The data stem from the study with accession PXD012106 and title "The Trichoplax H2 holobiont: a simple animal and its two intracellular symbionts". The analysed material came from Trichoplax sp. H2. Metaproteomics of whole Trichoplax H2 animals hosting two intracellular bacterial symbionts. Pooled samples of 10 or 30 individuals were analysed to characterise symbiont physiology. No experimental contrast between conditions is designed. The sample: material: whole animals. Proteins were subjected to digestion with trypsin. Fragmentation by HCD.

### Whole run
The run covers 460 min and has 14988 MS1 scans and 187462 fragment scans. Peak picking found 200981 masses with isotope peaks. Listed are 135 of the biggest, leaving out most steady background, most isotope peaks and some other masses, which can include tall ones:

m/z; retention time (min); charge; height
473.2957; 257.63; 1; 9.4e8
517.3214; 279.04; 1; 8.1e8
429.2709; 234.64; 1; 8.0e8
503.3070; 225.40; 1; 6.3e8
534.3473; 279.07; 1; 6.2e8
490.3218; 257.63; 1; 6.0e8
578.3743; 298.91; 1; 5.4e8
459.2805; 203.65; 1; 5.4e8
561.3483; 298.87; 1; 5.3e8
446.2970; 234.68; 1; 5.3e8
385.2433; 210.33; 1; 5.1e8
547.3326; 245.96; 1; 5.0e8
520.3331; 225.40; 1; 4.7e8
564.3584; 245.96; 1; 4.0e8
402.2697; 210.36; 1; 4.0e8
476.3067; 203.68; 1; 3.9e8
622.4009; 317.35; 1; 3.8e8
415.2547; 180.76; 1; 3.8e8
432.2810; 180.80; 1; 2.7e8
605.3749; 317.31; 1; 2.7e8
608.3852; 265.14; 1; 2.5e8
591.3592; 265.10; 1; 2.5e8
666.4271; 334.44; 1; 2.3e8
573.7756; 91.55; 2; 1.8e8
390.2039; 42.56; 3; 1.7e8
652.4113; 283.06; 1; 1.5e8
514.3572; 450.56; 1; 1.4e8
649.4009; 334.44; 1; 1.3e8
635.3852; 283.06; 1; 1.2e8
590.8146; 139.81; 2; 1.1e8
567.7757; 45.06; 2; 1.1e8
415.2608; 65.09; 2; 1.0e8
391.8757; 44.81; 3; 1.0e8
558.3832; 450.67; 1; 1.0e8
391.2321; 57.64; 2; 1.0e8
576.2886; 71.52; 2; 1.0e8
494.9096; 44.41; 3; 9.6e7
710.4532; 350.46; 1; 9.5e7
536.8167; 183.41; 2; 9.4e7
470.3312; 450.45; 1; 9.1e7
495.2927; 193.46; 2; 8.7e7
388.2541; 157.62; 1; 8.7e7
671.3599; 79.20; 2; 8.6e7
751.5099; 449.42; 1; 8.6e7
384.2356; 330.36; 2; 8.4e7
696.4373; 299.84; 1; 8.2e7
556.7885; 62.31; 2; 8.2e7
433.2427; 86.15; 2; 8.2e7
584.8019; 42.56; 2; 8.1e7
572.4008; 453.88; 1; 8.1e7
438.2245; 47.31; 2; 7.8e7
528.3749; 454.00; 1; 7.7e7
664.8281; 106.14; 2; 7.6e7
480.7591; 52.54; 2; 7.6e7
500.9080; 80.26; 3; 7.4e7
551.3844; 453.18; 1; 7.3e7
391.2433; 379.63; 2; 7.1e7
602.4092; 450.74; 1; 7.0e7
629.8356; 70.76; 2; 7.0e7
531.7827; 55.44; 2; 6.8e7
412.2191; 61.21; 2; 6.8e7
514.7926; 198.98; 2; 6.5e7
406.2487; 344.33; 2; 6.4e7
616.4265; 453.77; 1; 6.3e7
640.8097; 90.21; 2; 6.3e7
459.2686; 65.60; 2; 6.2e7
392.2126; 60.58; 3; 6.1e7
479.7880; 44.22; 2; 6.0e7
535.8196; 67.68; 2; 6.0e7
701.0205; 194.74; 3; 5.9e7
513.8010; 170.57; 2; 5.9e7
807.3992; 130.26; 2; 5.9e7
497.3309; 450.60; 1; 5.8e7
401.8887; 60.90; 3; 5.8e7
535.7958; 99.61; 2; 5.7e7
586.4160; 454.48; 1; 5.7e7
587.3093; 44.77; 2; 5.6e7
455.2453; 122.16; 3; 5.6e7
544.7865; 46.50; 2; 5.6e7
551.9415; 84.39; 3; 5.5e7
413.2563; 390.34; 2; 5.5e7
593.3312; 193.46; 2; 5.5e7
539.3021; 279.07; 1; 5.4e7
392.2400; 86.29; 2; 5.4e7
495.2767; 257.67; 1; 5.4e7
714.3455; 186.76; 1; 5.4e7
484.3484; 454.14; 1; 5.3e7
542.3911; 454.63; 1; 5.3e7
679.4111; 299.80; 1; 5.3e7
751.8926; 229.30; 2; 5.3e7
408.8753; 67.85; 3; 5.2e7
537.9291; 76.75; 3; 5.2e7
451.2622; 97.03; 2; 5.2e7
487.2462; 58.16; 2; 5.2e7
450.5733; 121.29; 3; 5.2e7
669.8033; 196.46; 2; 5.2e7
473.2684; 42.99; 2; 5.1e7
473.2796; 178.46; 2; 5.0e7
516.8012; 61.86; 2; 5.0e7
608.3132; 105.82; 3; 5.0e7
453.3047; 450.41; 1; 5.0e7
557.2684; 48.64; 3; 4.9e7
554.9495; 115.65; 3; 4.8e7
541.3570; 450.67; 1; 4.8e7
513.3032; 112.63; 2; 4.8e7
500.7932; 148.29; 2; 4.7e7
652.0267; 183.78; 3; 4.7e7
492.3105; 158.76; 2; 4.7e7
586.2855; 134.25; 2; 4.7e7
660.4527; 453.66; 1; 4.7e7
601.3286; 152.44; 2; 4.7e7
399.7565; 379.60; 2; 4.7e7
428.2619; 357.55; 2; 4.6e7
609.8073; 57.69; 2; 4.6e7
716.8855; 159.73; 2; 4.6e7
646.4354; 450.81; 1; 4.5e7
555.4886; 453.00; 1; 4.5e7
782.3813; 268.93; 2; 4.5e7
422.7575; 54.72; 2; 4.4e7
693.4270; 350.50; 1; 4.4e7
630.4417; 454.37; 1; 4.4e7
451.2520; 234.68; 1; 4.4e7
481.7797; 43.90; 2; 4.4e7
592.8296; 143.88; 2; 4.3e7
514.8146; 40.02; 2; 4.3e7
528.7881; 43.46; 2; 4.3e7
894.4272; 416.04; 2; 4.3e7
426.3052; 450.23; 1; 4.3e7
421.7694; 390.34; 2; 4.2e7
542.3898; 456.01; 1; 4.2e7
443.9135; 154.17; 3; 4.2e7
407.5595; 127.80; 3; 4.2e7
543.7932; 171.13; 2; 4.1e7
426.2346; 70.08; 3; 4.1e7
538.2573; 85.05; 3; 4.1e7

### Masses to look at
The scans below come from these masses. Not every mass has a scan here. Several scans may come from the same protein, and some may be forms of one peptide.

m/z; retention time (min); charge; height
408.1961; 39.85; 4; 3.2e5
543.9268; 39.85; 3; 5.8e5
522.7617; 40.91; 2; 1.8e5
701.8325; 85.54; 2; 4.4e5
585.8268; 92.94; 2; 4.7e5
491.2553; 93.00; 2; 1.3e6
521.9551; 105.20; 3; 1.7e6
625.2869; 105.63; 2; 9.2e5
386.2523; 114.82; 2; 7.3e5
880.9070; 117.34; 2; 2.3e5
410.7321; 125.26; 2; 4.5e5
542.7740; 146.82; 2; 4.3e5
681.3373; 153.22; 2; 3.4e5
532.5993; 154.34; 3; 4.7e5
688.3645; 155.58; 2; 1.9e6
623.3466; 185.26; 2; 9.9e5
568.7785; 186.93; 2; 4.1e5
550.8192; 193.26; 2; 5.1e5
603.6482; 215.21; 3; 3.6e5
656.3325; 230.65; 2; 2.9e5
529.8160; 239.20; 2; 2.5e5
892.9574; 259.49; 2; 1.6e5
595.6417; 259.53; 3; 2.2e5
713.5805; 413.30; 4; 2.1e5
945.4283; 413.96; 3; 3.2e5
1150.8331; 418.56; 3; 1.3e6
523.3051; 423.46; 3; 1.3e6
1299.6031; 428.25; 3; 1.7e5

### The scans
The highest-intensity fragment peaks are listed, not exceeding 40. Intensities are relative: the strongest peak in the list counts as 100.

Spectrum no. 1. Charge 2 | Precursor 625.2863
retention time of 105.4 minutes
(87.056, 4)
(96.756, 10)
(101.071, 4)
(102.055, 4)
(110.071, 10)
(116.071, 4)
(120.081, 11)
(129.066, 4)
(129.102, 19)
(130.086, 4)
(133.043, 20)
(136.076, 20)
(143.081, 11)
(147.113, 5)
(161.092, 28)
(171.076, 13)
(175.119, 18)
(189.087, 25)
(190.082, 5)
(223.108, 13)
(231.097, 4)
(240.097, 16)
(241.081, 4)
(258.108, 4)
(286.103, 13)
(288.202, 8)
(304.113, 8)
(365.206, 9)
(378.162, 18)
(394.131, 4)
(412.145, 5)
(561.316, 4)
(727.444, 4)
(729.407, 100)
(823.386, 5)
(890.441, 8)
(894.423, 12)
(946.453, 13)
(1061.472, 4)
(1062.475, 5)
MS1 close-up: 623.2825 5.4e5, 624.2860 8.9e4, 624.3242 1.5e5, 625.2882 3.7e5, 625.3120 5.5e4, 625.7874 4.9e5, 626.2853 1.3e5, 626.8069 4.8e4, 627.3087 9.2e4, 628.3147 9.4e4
Peak assignments:
729.407  y_6
161.092  a_2
189.087  b_2
133.043  immonium C(cam)
175.119  y_1
286.103  b_3-H2O
171.076  b_2-H2O
946.453  y_8
365.206  y_6²⁺
304.113  b_3
288.202  y_2
561.316  y_4
Peptide matches:
  TSDGC[+57.0215]PAC[+57.0215]ILR, 99%
Protein: PDZ domain-containing protein (TRIADDRAFT_24172, B3RV62, Trichoplax adhaerens)

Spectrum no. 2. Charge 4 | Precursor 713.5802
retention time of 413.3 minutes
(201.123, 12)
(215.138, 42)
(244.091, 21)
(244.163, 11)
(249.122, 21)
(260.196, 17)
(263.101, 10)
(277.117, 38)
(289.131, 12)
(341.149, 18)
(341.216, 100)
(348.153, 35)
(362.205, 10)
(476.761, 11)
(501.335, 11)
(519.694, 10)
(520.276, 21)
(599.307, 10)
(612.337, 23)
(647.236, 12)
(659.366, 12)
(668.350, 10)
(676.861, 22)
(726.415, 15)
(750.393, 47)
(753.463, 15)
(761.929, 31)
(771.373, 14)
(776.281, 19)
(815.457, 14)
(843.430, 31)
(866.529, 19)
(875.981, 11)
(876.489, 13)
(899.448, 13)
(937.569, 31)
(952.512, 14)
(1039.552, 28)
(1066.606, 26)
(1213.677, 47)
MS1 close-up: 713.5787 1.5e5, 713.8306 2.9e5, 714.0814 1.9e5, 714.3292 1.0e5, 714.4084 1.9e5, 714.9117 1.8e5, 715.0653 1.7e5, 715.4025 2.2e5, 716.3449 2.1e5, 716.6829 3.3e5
Peak assignments:
750.393  y_13²⁺
348.153  int. FEA
843.430  y_14²⁺
1039.552  y_9
612.337  y_11²⁺
676.861  y_12²⁺
520.276  y_9²⁺
776.281  b_6
260.196  y_2
952.512  y_8
815.457  y_7
289.131  b_2
647.236  b_5
476.761  y_8²⁺
501.335  y_4
519.694  b_8²⁺
668.350  y_12-NH3²⁺
Peptide matches:
  C[+57.0215]KDQDEFDQWFEAISHNAELQIK, 99%
Protein: PDZ domain-containing protein (TRIADDRAFT_24172, B3RV62, Trichoplax adhaerens)

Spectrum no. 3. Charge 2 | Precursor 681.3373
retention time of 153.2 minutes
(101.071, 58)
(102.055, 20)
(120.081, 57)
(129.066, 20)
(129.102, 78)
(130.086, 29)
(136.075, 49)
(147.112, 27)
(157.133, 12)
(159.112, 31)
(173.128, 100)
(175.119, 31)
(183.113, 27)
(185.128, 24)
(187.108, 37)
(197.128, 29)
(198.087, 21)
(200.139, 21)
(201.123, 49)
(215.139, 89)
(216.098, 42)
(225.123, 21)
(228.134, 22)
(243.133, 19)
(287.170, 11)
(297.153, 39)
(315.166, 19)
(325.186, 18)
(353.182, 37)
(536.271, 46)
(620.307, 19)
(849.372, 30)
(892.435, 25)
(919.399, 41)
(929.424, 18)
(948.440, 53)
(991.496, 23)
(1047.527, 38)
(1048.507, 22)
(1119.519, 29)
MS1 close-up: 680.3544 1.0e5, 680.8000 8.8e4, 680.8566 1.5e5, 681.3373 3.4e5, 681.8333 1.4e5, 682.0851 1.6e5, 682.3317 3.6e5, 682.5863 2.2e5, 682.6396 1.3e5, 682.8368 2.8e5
Peak assignments:
129.102  y_1-H2O
101.071  a_2
948.440  y_9
216.098  b_3
297.153  b_4-H2O
1047.527  y_10
849.372  y_8
130.086  y_1-NH3
147.112  y_1
228.134  int. LGG
198.087  b_3-H2O
129.066  b_2
620.307  y_6
315.166  b_4
287.170  a_4
Peptide matches:
  GASVVVNDLGGDMK, 99%
Protein: Peroxisomal multifunctional enzyme type 2 (TRIADDRAFT_19721, B3RJ25, Trichoplax adhaerens)

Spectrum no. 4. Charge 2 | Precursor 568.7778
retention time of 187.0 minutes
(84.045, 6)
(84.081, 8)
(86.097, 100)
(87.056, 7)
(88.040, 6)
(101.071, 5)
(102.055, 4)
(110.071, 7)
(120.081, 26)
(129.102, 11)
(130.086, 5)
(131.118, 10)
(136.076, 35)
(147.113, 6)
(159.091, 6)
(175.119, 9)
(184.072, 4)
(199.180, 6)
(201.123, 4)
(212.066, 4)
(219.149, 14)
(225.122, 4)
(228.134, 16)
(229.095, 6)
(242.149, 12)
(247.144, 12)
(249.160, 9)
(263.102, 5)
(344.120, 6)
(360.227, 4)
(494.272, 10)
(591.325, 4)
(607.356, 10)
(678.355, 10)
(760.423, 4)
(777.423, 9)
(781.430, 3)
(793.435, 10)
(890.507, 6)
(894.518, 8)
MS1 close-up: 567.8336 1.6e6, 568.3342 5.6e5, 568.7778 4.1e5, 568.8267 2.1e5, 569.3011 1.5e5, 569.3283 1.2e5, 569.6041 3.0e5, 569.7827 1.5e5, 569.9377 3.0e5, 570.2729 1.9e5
Peak assignments:
86.097  immonium L/I
120.081  immonium F
607.356  y_5
494.272  y_4
793.435  y_6
175.119  y_1
87.056  a_1
344.120  b_3
88.040  immonium D
229.095  b_2
159.091  immonium W
212.066  b_2-NH3
Peptide matches:
  NNDWIFATR, 99%
Protein: PDZ domain-containing protein (TRIADDRAFT_24172, B3RV62, Trichoplax adhaerens)

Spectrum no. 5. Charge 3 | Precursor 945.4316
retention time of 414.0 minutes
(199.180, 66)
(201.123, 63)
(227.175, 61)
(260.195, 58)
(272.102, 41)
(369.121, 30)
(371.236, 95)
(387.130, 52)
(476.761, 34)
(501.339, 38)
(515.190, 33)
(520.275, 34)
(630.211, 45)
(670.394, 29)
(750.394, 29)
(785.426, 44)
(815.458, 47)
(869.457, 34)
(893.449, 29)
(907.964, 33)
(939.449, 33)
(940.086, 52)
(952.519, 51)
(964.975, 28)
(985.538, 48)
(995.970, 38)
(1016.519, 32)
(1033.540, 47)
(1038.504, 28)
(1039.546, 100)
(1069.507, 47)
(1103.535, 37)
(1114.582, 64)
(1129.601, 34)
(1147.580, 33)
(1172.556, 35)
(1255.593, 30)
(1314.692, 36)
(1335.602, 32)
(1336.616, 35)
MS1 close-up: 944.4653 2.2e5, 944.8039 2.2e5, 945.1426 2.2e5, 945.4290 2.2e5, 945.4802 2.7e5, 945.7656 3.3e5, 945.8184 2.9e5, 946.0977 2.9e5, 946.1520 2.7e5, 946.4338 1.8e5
Against scan 2, this peptide measures about 17.02 Da lighter. Recurring here: that scan's y_2, y_4, y_7, y_8, y_8²⁺, y_9, y_9²⁺ and y_13²⁺. Shifted by that mass: scan 2's b_5 to 630.211.
Peak assignments:
1039.546  y_9
260.195  y_2
387.130  b_3
952.519  y_8
815.458  y_7
630.211  b_5
272.102  b_2
501.339  y_4
476.761  y_8²⁺
520.275  y_9²⁺
515.190  b_4
369.121  b_3-H2O
750.394  y_13²⁺
964.975  y_16²⁺
1038.504  y_17²⁺
Peptide matches:
  C[+39.9949]KDQDEFDQWFEAISHNAELQIK, 75%
  none of these, 25%
Protein: PDZ domain-containing protein (TRIADDRAFT_24172, B3RV62, Trichoplax adhaerens), if the peptide is right

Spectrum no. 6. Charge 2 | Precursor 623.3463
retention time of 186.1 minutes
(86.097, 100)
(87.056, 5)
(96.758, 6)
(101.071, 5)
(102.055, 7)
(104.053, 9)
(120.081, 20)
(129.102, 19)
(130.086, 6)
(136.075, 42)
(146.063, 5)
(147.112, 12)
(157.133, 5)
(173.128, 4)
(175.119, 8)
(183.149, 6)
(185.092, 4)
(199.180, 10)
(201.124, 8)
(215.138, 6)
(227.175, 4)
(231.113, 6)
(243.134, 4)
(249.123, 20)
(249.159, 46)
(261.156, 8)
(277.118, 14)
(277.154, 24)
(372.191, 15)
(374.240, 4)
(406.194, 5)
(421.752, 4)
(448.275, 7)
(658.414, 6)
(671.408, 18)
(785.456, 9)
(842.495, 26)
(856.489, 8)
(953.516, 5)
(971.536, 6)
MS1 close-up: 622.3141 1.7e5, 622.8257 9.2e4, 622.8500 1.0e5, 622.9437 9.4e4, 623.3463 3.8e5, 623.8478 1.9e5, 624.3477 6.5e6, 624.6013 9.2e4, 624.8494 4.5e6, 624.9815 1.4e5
Peak assignments:
86.097  immonium L/I
249.123  a_2
120.081  immonium F
129.102  y_1-H2O
671.408  y_6
372.191  b_3-H2O
277.118  b_2
147.112  y_1
199.180  int. II-CO
785.456  y_7
261.156  y_2
856.489  y_8
201.124  int. SI
102.055  a_1
130.086  y_1-NH3
87.056  immonium N
173.128  int. SI-CO
227.175  int. II
374.240  y_3
185.092  int. PS
Peptide matches:
  EFLANPSIINK, 99%
Protein: Peroxisomal multifunctional enzyme type 2 (TRIADDRAFT_19721, B3RJ25, Trichoplax adhaerens)

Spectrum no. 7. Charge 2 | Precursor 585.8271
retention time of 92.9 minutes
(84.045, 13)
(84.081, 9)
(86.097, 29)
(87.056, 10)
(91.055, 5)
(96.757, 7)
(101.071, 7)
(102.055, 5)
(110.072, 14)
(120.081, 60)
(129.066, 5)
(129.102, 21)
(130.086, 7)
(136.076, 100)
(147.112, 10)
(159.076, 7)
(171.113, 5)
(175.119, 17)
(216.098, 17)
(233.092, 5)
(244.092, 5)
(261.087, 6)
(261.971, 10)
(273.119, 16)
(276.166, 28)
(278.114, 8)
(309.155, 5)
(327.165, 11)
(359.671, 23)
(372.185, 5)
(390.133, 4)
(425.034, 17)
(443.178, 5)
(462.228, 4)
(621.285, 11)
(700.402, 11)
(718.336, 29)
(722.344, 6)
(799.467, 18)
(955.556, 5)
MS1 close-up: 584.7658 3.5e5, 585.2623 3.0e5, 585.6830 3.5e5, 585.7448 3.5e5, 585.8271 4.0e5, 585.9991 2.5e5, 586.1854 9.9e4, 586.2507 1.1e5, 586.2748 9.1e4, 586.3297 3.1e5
Peak assignments:
86.097  immonium L/I
129.102  y_1-H2O
799.467  y_8
216.098  b_2
273.119  b_3
700.402  y_7
87.056  immonium N
147.112  y_1
84.081  immonium K-NH3
130.086  y_1-NH3
372.185  b_4
955.556  y_10
Peptide matches:
  TNGVVIPNASAK, 90%
Protein: Peroxisomal multifunctional enzyme type 2 (TRIADDRAFT_19721, B3RJ25, Trichoplax adhaerens)

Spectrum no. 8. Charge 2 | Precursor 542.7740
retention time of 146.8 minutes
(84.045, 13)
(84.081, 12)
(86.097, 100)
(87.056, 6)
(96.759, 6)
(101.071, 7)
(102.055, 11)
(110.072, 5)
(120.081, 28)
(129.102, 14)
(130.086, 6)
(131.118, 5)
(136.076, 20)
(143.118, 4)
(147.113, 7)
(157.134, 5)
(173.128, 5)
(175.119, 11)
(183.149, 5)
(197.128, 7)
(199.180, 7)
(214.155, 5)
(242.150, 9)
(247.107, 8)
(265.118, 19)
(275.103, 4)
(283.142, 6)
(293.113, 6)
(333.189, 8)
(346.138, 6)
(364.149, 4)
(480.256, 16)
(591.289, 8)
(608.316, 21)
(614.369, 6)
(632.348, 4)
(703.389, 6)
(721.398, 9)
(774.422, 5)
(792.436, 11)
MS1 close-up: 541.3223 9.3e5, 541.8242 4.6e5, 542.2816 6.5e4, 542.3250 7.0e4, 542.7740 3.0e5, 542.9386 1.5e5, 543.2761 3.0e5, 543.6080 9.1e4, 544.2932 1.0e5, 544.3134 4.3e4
Peak assignments:
86.097  immonium L/I
120.081  immonium F
608.316  y_5
136.076  immonium Y
265.118  a_2
480.256  y_4
84.045  immonium E-H2O
102.055  a_1
792.436  y_7
175.119  y_1
242.150  int. LQ
721.398  y_6
333.189  y_3
591.289  y_5-NH3
101.071  immonium Q
293.113  b_2
703.389  y_6-H2O
346.138  b_3-H2O
774.422  y_7-H2O
214.155  int. LQ-CO
275.103  b_2-H2O
364.149  b_3
Peptide matches:
  EYALQFASR, 99%
Protein: Peroxisomal multifunctional enzyme type 2 (TRIADDRAFT_19721, B3RJ25, Trichoplax adhaerens)

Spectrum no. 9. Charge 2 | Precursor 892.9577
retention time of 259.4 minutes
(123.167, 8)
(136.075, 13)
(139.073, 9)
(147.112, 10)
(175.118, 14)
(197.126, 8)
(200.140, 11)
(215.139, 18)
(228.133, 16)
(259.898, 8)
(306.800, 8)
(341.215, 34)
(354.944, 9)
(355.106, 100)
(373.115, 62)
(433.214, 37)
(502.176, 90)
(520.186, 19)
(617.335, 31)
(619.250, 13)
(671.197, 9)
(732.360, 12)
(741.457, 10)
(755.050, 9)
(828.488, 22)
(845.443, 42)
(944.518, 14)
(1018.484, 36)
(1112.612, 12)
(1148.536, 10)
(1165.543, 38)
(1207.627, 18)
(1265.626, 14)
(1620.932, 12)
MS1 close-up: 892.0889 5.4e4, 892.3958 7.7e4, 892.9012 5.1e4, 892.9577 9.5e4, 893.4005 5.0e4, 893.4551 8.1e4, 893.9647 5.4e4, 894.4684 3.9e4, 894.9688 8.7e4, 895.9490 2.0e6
Peak assignments:
845.443  y_8
433.214  y_4
617.335  y_6
175.118  y_1
944.518  y_9
732.360  y_7
Peptide matches:
  VAIDEANQVLDAIGNSR, 90%
Protein: PDZ domain-containing protein (TRIADDRAFT_24172, B3RV62, Trichoplax adhaerens)

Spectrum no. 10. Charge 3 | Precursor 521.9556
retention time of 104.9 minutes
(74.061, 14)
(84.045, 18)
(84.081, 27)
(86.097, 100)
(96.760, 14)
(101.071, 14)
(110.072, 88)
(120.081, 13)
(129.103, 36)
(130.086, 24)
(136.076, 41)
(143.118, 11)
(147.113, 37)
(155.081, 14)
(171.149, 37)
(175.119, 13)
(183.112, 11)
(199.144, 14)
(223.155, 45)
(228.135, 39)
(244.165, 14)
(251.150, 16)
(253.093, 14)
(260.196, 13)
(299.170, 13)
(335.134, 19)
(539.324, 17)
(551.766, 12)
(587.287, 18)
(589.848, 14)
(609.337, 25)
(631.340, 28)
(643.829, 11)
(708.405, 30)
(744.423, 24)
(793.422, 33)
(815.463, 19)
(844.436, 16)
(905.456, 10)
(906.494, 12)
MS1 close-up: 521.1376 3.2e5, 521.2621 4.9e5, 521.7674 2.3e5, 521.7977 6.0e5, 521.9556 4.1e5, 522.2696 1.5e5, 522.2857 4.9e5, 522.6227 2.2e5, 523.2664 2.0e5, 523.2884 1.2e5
Peak assignments:
86.097  immonium L/I
147.113  y_1
129.103  y_1-H2O
84.081  immonium K-NH3
130.086  y_1-NH3
587.287  b_12-H2O²⁺
84.045  immonium Q-NH3
539.324  y_10²⁺
74.061  y_1²⁺
101.071  a_1
589.848  y_11²⁺
260.196  y_2
551.766  b_11-H2O²⁺
643.829  b_13-H2O²⁺
Peptide matches:
  QAADTPARPPDAIIK, 90%
Protein: Peroxisomal multifunctional enzyme type 2 (TRIADDRAFT_19721, B3RJ25, Trichoplax adhaerens)
Apparently also in the isolation window: GAVALAQAVDK, 2+, precursor 521.80. Ions: b_3 228.135, b_4 299.170, y_6 631.340, y_7 744.423, y_8 815.463

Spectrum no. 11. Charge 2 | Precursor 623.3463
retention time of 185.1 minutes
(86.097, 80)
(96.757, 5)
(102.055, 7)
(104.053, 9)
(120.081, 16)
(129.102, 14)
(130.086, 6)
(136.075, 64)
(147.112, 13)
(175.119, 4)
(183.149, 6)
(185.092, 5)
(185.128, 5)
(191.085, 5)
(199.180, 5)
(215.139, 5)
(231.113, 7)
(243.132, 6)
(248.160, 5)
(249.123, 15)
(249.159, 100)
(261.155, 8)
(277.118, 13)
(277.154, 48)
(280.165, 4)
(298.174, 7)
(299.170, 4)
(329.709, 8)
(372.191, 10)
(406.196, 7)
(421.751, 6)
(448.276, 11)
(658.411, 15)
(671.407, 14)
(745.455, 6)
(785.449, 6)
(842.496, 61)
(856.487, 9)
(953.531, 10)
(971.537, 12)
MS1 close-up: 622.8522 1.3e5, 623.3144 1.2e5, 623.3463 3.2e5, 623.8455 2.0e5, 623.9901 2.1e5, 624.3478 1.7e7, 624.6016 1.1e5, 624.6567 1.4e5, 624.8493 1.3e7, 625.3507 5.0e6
Same precursor as scan 6. Shared peaks include that scan's b_2, y_1, y_2, y_6, y_7 and y_8.
Peak assignments:
86.097  immonium L/I
120.081  immonium F
249.123  a_2
671.407  y_6
129.102  y_1-H2O
277.118  b_2
147.112  y_1
372.191  b_3-H2O
856.487  y_8
261.155  y_2
102.055  a_1
298.174  int. PSI
130.086  y_1-NH3
785.449  y_7
299.170  int. LAN
280.165  int. PSI-H2O
Peptide matches:
  EFLANPSIINK, 99%
Protein: Peroxisomal multifunctional enzyme type 2 (TRIADDRAFT_19721, B3RJ25, Trichoplax adhaerens)

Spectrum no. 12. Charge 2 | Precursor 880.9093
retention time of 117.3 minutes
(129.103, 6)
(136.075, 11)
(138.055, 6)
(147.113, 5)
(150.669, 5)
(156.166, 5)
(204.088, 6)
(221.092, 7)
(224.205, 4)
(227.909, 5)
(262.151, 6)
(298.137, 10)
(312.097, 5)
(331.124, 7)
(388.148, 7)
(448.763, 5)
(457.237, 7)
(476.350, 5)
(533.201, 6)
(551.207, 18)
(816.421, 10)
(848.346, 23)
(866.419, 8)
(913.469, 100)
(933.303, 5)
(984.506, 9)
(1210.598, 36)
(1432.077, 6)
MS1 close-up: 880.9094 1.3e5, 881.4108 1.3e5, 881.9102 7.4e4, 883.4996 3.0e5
Peak assignments:
913.469  y_8
1210.598  y_11
848.346  b_8
551.207  b_5
136.075  immonium Y
298.137  int. PEA
816.421  y_7
984.506  y_9
331.124  int. SQD
457.237  y_8²⁺
221.092  b_2
262.151  y_2
533.201  b_5-H2O
Peptide matches:
  YGSQDPEAPPTNLESR, 90%
Protein: Uncharacterized protein (TRIADDRAFT_64263, B3S7W6, Trichoplax adhaerens)

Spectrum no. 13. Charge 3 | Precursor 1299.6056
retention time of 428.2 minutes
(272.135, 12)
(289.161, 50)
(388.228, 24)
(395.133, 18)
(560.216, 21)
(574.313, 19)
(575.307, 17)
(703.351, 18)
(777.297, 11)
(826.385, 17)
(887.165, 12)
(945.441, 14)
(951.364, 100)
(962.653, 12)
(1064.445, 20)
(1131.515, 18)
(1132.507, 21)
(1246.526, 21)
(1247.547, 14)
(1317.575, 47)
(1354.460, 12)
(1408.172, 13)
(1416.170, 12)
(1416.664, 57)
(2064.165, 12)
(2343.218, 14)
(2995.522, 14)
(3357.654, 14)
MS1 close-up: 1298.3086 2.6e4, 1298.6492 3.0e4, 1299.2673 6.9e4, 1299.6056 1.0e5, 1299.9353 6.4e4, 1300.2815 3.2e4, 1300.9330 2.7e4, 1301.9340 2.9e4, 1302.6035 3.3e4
Peak assignments: none made
Peptide matches: not identified

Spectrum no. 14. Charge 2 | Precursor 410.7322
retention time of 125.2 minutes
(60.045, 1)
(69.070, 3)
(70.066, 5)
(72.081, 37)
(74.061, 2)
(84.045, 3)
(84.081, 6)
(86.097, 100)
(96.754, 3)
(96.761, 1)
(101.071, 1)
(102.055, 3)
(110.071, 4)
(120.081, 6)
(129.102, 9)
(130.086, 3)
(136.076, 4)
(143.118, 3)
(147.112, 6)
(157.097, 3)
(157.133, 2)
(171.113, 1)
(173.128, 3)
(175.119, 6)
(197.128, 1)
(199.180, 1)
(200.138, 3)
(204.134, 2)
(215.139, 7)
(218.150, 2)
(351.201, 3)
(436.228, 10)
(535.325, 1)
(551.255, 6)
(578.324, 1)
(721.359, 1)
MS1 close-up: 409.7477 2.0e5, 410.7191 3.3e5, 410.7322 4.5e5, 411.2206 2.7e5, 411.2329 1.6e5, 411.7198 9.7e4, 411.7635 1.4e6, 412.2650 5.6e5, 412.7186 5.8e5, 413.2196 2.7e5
Peak assignments:
86.097  immonium L/I
129.102  y_1-H2O
215.139  a_2
84.081  immonium K-NH3
120.081  immonium F
147.112  y_1
130.086  y_1-NH3
84.045  immonium E-H2O
102.055  immonium E
351.201  y_3
204.134  y_2
578.324  y_5
Peptide matches:
  LENLFGK, 75%
  none of these, 25%
Protein: Peroxisomal multifunctional enzyme type 2 (TRIADDRAFT_19721, B3RJ25, Trichoplax adhaerens), if the peptide is right

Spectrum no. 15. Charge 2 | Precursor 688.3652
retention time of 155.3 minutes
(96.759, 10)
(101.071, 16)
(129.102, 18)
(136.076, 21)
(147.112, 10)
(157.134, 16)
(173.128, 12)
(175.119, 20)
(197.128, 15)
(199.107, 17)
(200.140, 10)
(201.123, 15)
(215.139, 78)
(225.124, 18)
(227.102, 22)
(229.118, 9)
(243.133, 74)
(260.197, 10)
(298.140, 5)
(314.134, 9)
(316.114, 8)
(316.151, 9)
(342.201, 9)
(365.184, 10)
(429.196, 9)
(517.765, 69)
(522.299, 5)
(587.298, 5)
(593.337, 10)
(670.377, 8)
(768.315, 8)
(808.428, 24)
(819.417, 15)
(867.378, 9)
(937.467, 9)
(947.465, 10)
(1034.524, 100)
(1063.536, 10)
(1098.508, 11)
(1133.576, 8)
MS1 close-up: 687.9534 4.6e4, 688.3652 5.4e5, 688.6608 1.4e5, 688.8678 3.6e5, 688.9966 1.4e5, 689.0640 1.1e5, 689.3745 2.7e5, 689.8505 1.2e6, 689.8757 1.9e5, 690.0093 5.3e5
Peak assignments:
1034.524  y_9
215.139  a_2
243.133  b_2
517.765  y_9²⁺
808.428  y_7
227.102  int. PE
136.076  immonium Y
175.119  y_1
225.124  b_2-H2O
199.107  int. PE-CO
101.071  immonium Q
197.128  int. VP
593.337  y_5
342.201  b_3
937.467  y_8
314.134  int. PES
522.299  y_4
Peptide matches:
  EIVPESQAALYR, 99%
Protein: Peroxisomal multifunctional enzyme type 2 (TRIADDRAFT_19721, B3RJ25, Trichoplax adhaerens)

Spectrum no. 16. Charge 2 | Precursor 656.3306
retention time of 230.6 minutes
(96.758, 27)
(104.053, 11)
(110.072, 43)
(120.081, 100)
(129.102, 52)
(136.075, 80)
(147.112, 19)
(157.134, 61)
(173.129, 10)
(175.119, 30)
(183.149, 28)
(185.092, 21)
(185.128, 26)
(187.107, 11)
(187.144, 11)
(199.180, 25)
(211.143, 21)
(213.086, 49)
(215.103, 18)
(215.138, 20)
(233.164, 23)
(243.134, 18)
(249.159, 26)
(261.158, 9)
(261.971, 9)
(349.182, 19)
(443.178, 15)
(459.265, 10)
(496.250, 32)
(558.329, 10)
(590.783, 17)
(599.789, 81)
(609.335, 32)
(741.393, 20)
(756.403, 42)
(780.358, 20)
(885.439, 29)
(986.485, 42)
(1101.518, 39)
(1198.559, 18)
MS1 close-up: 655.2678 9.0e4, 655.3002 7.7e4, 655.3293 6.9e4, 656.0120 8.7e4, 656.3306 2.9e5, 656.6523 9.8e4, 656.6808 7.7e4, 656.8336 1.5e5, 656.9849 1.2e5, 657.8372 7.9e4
Peak assignments:
120.081  immonium F
599.789  y_10²⁺
213.086  int. PD
986.485  y_8
756.403  y_6
1101.518  y_9
609.335  y_5
496.250  y_4
175.119  y_1
885.439  y_7
183.149  a_2
233.164  int. FI-CO
185.092  int. PD-CO
211.143  b_2
349.182  y_3
1198.559  y_10
590.783  y_10-H2O²⁺
443.178  int. PDTE
261.158  int. FI
Peptide matches:
  IPDTEFIFSSR, 99%
Protein: Peroxisomal multifunctional enzyme type 2 (TRIADDRAFT_19721, B3RJ25, Trichoplax adhaerens)

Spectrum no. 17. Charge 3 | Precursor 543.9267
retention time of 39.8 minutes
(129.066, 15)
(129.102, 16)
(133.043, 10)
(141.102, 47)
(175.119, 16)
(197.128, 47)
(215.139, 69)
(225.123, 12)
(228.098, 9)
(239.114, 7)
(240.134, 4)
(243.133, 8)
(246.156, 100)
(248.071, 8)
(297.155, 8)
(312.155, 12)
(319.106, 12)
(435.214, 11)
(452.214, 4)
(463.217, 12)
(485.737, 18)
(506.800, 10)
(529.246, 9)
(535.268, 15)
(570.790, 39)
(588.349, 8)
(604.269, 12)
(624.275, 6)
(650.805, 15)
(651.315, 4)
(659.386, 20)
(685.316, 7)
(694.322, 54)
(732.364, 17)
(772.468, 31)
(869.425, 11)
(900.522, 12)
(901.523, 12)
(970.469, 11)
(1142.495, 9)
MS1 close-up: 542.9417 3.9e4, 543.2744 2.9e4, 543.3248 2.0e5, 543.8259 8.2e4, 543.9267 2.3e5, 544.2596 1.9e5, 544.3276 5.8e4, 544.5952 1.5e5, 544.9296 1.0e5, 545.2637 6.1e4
Peak assignments:
246.156  y_2
215.139  a_2
694.322  y_12²⁺
570.790  y_10²⁺
485.737  y_8²⁺
732.364  y_6
175.119  y_1
650.805  y_11²⁺
535.268  y_9²⁺
225.123  b_2-H2O
463.217  y_12³⁺
319.106  int. SC[+57.0215]A
604.269  y_5
312.155  b_3-H2O
970.469  y_8
435.214  y_7²⁺
869.425  y_7
133.043  immonium C(cam)
243.133  b_2
248.071  int. SC[+57.0215]
685.316  y_12-H2O²⁺
239.114  int. TH
Peptide matches:
  EISC[+57.0215]AVTHKNEDAR, 99%
Protein: PDZ domain-containing protein (TRIADDRAFT_24172, B3RV62, Trichoplax adhaerens)

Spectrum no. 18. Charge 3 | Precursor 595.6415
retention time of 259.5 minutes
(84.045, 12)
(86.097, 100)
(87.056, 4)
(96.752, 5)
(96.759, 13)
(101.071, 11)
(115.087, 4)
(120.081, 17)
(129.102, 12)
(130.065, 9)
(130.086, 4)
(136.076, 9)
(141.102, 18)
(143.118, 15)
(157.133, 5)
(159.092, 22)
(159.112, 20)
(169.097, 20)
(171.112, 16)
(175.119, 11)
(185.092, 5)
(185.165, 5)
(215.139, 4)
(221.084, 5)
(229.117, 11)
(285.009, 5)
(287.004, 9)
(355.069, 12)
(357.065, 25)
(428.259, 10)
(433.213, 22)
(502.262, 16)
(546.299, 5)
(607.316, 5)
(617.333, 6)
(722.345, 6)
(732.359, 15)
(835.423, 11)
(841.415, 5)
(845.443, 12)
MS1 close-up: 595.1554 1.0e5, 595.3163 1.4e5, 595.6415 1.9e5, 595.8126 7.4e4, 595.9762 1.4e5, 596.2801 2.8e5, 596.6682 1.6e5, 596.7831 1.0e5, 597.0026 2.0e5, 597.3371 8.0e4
The same neutral mass as scan 9, at another charge and at about the same time. The peaks in common include scan 9's y_1, y_4, y_6, y_7 and y_8.
Peak assignments:
86.097  immonium L/I
433.213  y_4
171.112  b_2
732.359  y_7
143.118  a_2
84.045  immonium E-H2O
845.443  y_8
175.119  y_1
101.071  immonium Q
617.333  y_6
546.299  y_5
87.056  immonium N
Peptide matches:
  VAIDEANQVLDAIGNSR, 99%
Protein: PDZ domain-containing protein (TRIADDRAFT_24172, B3RV62, Trichoplax adhaerens)

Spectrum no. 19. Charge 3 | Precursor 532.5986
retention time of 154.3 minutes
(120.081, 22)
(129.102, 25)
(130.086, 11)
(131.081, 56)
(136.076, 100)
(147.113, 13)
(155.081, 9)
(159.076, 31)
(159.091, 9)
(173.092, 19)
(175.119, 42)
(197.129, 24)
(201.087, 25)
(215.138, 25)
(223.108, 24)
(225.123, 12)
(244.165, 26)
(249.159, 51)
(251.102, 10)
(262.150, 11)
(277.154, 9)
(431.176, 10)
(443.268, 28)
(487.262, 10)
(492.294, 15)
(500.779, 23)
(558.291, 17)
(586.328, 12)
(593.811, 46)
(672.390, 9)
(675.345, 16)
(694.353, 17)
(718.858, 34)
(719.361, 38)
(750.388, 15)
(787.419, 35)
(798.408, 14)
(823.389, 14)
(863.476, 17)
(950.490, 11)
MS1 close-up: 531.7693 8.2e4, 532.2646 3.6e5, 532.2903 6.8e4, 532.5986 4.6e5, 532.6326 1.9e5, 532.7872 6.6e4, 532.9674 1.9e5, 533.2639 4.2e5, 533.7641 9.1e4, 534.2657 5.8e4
Peak assignments:
136.076  immonium Y
131.081  a_2
593.811  y_10²⁺
175.119  y_1
719.361  y_12²⁺ M+1
718.858  y_12²⁺
159.076  b_2
443.268  y_7²⁺
223.108  int. SY-CO
500.779  y_8²⁺
558.291  y_9²⁺
675.345  y_11²⁺
251.102  int. SY
Peptide matches:
  SASYADDVVNEIRR as its M+1 isotope, 99%
Protein: Peroxisomal multifunctional enzyme type 2 (TRIADDRAFT_19721, B3RJ25, Trichoplax adhaerens)

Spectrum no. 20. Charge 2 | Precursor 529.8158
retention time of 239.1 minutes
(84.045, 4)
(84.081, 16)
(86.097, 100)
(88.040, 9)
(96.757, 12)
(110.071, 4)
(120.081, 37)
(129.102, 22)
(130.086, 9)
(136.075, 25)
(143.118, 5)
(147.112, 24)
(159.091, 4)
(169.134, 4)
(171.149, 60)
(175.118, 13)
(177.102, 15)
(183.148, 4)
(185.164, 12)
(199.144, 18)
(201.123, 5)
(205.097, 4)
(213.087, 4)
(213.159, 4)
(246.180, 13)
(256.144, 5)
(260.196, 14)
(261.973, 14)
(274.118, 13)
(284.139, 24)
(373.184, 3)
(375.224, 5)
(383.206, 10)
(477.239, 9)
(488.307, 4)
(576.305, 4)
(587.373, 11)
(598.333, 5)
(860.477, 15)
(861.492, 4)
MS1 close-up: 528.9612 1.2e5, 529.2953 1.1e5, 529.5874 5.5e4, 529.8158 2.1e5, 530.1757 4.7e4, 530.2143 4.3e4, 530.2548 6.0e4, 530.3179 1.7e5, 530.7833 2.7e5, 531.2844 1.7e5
Peak assignments:
86.097  immonium L/I
171.149  a_2
147.112  y_1
129.102  y_1-H2O
199.144  b_2
84.081  immonium K-NH3
860.477  y_7
260.196  y_2
274.118  int. SW
185.164  int. VI-CO
587.373  y_5
88.040  immonium D
130.086  y_1-NH3
375.224  y_3
213.159  int. VI
488.307  y_4
159.091  immonium W
373.184  int. VSW
Peptide matches:
  VVSWVIDLK, 99%
Protein: Peroxisomal multifunctional enzyme type 2 (TRIADDRAFT_19721, B3RJ25, Trichoplax adhaerens)

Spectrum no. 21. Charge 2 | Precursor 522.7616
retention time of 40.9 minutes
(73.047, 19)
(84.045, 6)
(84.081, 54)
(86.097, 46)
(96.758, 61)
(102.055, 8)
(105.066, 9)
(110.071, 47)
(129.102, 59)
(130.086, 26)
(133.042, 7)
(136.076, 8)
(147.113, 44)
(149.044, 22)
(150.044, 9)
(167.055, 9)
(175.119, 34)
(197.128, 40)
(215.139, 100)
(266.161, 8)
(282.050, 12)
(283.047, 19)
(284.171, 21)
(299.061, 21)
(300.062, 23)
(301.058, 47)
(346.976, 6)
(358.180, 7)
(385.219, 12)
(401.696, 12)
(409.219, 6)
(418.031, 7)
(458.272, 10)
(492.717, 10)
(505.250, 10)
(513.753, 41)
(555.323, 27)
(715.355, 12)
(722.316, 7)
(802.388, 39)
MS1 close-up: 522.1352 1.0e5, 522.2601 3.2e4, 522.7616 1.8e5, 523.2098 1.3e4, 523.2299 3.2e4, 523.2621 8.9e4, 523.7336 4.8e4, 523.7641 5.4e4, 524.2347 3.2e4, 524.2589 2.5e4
Against scan 17, this peptide measures about 585.25 Da lighter. Moved by the same mass, divided by the ion's charge: scan 17's y_6 to 147.113 (y_1 here), y_7 to 284.171 (y_2 here), y_8 to 385.219 (y_3 here), y_11²⁺ to 358.180 (y_6²⁺ here), y_12²⁺ to 401.696 (y_7²⁺ here).
Peak assignments:
215.139  a_2
129.102  y_1-H2O
84.081  immonium K-NH3
110.071  immonium H
86.097  immonium L/I
147.113  y_1
513.753  precursor-H2O²⁺
802.388  y_7
555.323  y_5
130.086  y_1-NH3
284.171  y_2
385.219  y_3
715.355  y_6
401.696  y_7²⁺
102.055  a_1
266.161  y_2-H2O
358.180  y_6²⁺
133.042  immonium C(cam)
409.219  int. AVTH
84.045  immonium E-H2O
Peptide matches:
  EISC[+57.0215]AVTHK, 99%
Protein: PDZ domain-containing protein (TRIADDRAFT_24172, B3RV62, Trichoplax adhaerens)

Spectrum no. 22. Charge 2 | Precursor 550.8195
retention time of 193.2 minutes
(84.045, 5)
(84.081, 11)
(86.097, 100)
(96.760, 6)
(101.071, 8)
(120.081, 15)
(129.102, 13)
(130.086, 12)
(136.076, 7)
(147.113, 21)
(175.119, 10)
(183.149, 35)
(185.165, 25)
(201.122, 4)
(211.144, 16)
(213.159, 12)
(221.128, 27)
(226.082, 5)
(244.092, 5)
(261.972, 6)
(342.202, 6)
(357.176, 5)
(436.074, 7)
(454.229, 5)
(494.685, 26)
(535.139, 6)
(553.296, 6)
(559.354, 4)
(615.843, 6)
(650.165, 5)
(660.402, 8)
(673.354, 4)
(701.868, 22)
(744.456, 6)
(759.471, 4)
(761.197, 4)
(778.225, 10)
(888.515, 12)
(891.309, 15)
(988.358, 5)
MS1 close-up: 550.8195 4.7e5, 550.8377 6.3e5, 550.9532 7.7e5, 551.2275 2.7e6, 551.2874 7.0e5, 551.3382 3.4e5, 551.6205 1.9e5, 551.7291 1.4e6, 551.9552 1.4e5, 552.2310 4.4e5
Peak assignments:
86.097  immonium L/I
147.113  y_1
129.102  y_1-H2O
130.086  y_1-NH3
84.081  immonium K-NH3
101.071  a_1
744.456  y_8
357.176  b_3
84.045  immonium Q-NH3
226.082  b_2-H2O
244.092  b_2
Peptide matches:
  QDIGGLGISIK, 90%
Protein: PDZ domain-containing protein (TRIADDRAFT_24172, B3RV62, Trichoplax adhaerens)
Apparently also in the isolation window: IVEVTSALLR, 2+, precursor 550.84. Ions: y_1 175.119, b_2 213.159, b_3 342.202, y_5 559.354, y_6 660.402, y_7 759.471, y_8 888.515

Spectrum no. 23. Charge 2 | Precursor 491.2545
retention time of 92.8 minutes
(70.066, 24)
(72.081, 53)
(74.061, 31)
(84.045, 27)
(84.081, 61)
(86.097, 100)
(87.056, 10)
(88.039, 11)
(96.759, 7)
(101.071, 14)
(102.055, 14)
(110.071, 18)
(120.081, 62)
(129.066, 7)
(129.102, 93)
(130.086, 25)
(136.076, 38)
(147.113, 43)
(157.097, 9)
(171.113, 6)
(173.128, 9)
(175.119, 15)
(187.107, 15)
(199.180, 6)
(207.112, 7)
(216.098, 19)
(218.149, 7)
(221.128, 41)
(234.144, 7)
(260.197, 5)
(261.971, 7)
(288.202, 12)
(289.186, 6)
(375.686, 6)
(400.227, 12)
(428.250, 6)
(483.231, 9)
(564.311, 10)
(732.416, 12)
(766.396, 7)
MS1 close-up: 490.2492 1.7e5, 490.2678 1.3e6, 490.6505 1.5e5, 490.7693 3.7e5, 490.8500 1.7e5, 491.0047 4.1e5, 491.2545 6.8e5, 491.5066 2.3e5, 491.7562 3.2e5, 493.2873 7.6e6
Peak assignments:
86.097  immonium L/I
120.081  immonium F
74.061  a_1
84.045  immonium E-H2O
216.098  b_2
175.119  y_1
102.055  immonium E
288.202  y_2
87.056  immonium N
564.311  y_4
766.396  y_6
Peptide matches:
  TNTTFEIR, 98%
Protein: PDZ domain-containing protein (TRIADDRAFT_24172, B3RV62, Trichoplax adhaerens)

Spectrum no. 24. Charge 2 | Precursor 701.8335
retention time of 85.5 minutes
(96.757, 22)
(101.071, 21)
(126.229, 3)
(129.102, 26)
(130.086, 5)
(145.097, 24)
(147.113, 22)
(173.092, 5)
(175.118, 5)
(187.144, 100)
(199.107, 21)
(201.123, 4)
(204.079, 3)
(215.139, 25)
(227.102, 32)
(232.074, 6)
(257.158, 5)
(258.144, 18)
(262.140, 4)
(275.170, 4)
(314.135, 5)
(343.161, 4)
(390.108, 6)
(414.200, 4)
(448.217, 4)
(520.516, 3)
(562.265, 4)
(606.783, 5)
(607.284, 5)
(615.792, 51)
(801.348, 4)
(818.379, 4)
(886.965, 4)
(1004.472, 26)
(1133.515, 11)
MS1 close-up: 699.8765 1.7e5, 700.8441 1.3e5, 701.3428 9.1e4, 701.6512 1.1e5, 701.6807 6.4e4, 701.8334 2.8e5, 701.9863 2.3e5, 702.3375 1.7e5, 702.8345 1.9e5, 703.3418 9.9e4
Peak assignments:
615.792  y_10²⁺
129.102  y_1-H2O
1004.472  y_8
145.097  a_2
147.113  y_1
101.071  immonium Q
1133.515  y_9
130.086  y_1-NH3
173.092  b_2
314.135  int. PES
607.284  y_10-NH3²⁺
606.783  y_10-H2O²⁺
818.379  y_6
448.217  y_3
801.348  y_6-NH3
262.140  y_2
562.265  y_4
Peptide matches:
  TAPESVQQNWDK, 99%
Protein: Peroxisomal multifunctional enzyme type 2 (TRIADDRAFT_19721, B3RJ25, Trichoplax adhaerens)

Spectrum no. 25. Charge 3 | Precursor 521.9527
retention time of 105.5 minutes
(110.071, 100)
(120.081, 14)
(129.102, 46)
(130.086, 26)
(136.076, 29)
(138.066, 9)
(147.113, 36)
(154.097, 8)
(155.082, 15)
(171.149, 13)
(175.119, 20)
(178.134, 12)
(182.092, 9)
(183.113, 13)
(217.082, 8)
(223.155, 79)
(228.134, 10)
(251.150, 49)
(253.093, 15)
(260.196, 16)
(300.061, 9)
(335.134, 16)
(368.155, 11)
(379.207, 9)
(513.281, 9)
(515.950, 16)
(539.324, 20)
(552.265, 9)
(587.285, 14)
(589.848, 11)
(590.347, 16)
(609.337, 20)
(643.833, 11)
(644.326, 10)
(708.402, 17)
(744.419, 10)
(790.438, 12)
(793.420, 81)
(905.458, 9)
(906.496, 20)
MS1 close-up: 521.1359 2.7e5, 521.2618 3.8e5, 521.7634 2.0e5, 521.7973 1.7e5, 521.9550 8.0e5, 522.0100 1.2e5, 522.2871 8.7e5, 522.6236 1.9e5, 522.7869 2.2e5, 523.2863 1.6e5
The same precursor as scan 10. Recurring here: that scan's y_1, y_2, y_10²⁺ and y_11²⁺.
Peak assignments:
129.102  y_1-H2O
147.113  y_1
130.086  y_1-NH3
539.324  y_10²⁺
590.347  y_11²⁺ M+1
260.196  y_2
515.950  precursor-H2O³⁺
587.285  b_12-H2O²⁺
589.848  y_11²⁺
643.833  b_13-H2O²⁺
368.155  b_4-H2O
644.326  b_13-NH3²⁺
182.092  b_2-H2O
552.265  b_11-NH3²⁺
Peptide matches:
  QAADTPARPPDAIIK, 90%
Protein: Peroxisomal multifunctional enzyme type 2 (TRIADDRAFT_19721, B3RJ25, Trichoplax adhaerens)

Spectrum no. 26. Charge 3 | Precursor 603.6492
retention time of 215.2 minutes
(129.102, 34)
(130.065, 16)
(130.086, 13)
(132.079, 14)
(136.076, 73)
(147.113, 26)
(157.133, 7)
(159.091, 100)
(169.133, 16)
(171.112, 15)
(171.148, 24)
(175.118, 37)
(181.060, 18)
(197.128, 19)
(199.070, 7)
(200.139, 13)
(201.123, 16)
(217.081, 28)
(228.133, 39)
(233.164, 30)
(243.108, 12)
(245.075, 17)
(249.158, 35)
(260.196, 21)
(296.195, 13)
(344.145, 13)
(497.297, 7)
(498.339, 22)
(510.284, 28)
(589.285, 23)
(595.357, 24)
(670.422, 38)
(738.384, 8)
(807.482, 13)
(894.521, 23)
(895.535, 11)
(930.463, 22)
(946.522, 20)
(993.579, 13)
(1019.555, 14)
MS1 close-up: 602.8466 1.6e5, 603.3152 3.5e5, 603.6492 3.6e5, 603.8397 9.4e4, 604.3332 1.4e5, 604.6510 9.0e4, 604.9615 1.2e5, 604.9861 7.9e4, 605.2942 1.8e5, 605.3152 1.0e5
Peak assignments:
159.091  immonium W
670.422  y_6
175.118  y_1
217.081  a_2
595.357  y_11²⁺
894.521  y_8
245.075  b_2
807.482  y_7
296.195  int. PVV
993.579  y_9
497.297  y_9²⁺
Peptide matches:
  DEWSTPVVSHPLLATR as its M+1 isotope, 90%
Protein: PDZ domain-containing protein (TRIADDRAFT_24172, B3RV62, Trichoplax adhaerens)

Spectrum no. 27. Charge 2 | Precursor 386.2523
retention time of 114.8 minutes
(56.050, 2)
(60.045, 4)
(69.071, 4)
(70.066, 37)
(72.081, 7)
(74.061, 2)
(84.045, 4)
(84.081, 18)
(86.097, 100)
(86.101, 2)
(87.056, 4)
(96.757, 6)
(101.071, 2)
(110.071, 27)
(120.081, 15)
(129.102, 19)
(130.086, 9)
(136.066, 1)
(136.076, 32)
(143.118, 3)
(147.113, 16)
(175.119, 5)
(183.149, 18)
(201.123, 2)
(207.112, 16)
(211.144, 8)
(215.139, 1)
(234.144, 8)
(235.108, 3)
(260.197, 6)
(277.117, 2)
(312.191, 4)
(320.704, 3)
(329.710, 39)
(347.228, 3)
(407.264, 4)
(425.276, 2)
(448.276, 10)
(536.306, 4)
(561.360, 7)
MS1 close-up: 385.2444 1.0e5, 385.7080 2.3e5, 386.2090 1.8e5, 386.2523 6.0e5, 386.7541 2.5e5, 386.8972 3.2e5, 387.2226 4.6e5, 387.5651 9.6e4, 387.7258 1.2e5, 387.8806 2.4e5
Peak assignments:
86.097  immonium L/I
329.710  y_6²⁺
70.066  immonium P
129.102  y_1-H2O
84.081  immonium K-NH3
183.149  a_2
147.113  y_1
448.276  y_4
130.086  y_1-NH3
234.144  y_2
211.144  b_2
561.360  y_5
60.045  immonium S
407.264  b_4-H2O
312.191  int. PIT
320.704  y_6-H2O²⁺
347.228  y_3
74.061  immonium T
201.123  int. IS
425.276  b_4
215.139  int. IT
Peptide matches:
  LPITISK, 65%
  IPLTLSK, 30%
These differ only by I and L, which have the same mass.
Protein: PDZ domain-containing protein (TRIADDRAFT_24172, B3RV62, Trichoplax adhaerens)

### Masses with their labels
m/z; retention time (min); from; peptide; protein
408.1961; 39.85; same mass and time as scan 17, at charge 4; EISC[+57.0215]AVTHKNEDAR; PDZ domain-containing protein (B3RV62)
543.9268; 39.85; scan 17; EISC[+57.0215]AVTHKNEDAR; PDZ domain-containing protein (B3RV62)
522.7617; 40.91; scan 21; EISC[+57.0215]AVTHK; PDZ domain-containing protein (B3RV62)
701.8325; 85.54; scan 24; TAPESVQQNWDK; Peroxisomal multifunctional enzyme type 2 (B3RJ25)
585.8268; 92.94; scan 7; TNGVVIPNASAK; Peroxisomal multifunctional enzyme type 2 (B3RJ25)
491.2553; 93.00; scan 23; TNTTFEIR; PDZ domain-containing protein (B3RV62)
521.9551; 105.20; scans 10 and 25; QAADTPARPPDAIIK; Peroxisomal multifunctional enzyme type 2 (B3RJ25)
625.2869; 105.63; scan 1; TSDGC[+57.0215]PAC[+57.0215]ILR; PDZ domain-containing protein (B3RV62)
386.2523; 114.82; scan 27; LPITISK (I or L uncertain); PDZ domain-containing protein (B3RV62)
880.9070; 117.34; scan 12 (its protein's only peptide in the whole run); YGSQDPEAPPTNLESR; Uncharacterized protein (B3S7W6) (rests on one peptide)
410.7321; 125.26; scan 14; LENLFGK (uncertain); Peroxisomal multifunctional enzyme type 2 (B3RJ25), if the peptide is right
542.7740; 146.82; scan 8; EYALQFASR; Peroxisomal multifunctional enzyme type 2 (B3RJ25)
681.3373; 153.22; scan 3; GASVVVNDLGGDMK; Peroxisomal multifunctional enzyme type 2 (B3RJ25)
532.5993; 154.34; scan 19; SASYADDVVNEIRR as its M+1 isotope; Peroxisomal multifunctional enzyme type 2 (B3RJ25)
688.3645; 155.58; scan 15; EIVPESQAALYR; Peroxisomal multifunctional enzyme type 2 (B3RJ25)
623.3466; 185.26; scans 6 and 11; EFLANPSIINK; Peroxisomal multifunctional enzyme type 2 (B3RJ25)
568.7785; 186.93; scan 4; NNDWIFATR; PDZ domain-containing protein (B3RV62)
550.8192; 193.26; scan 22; QDIGGLGISIK; PDZ domain-containing protein (B3RV62)
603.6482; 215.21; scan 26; DEWSTPVVSHPLLATR as its M+1 isotope; PDZ domain-containing protein (B3RV62)
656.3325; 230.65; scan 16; IPDTEFIFSSR; Peroxisomal multifunctional enzyme type 2 (B3RJ25)
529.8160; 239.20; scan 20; VVSWVIDLK; Peroxisomal multifunctional enzyme type 2 (B3RJ25)
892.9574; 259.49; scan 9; VAIDEANQVLDAIGNSR; PDZ domain-containing protein (B3RV62)
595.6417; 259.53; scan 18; VAIDEANQVLDAIGNSR; PDZ domain-containing protein (B3RV62)
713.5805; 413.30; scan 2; C[+57.0215]KDQDEFDQWFEAISHNAELQIK; PDZ domain-containing protein (B3RV62)
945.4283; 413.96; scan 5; C[+39.9949]KDQDEFDQWFEAISHNAELQIK (uncertain); PDZ domain-containing protein (B3RV62), if the peptide is right
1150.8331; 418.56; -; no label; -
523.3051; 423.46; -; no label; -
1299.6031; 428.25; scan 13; no label; -

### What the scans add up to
- Scans 1, 2, 4, 9, 17, 18, 21, 22, 23, 26 and 27: 10 peptides of PDZ domain-containing protein (TRIADDRAFT_24172, B3RV62, Trichoplax adhaerens). These scans cover residues 121-131, 138-144, 256-314, 363-378, 388-396 and 436-449 of its 537 residues. Scan 5 may belong here too.
- Scans 3, 6, 7, 8, 10, 11, 15, 16, 19, 20, 24 and 25: 10 peptides of Peroxisomal multifunctional enzyme type 2 (TRIADDRAFT_19721, B3RJ25, Trichoplax adhaerens). These scans cover residues 22-44, 49-62, 249-272, 326-336, 474-500, 621-631 and 648-656 of its 723 residues. Scan 14 may belong here too.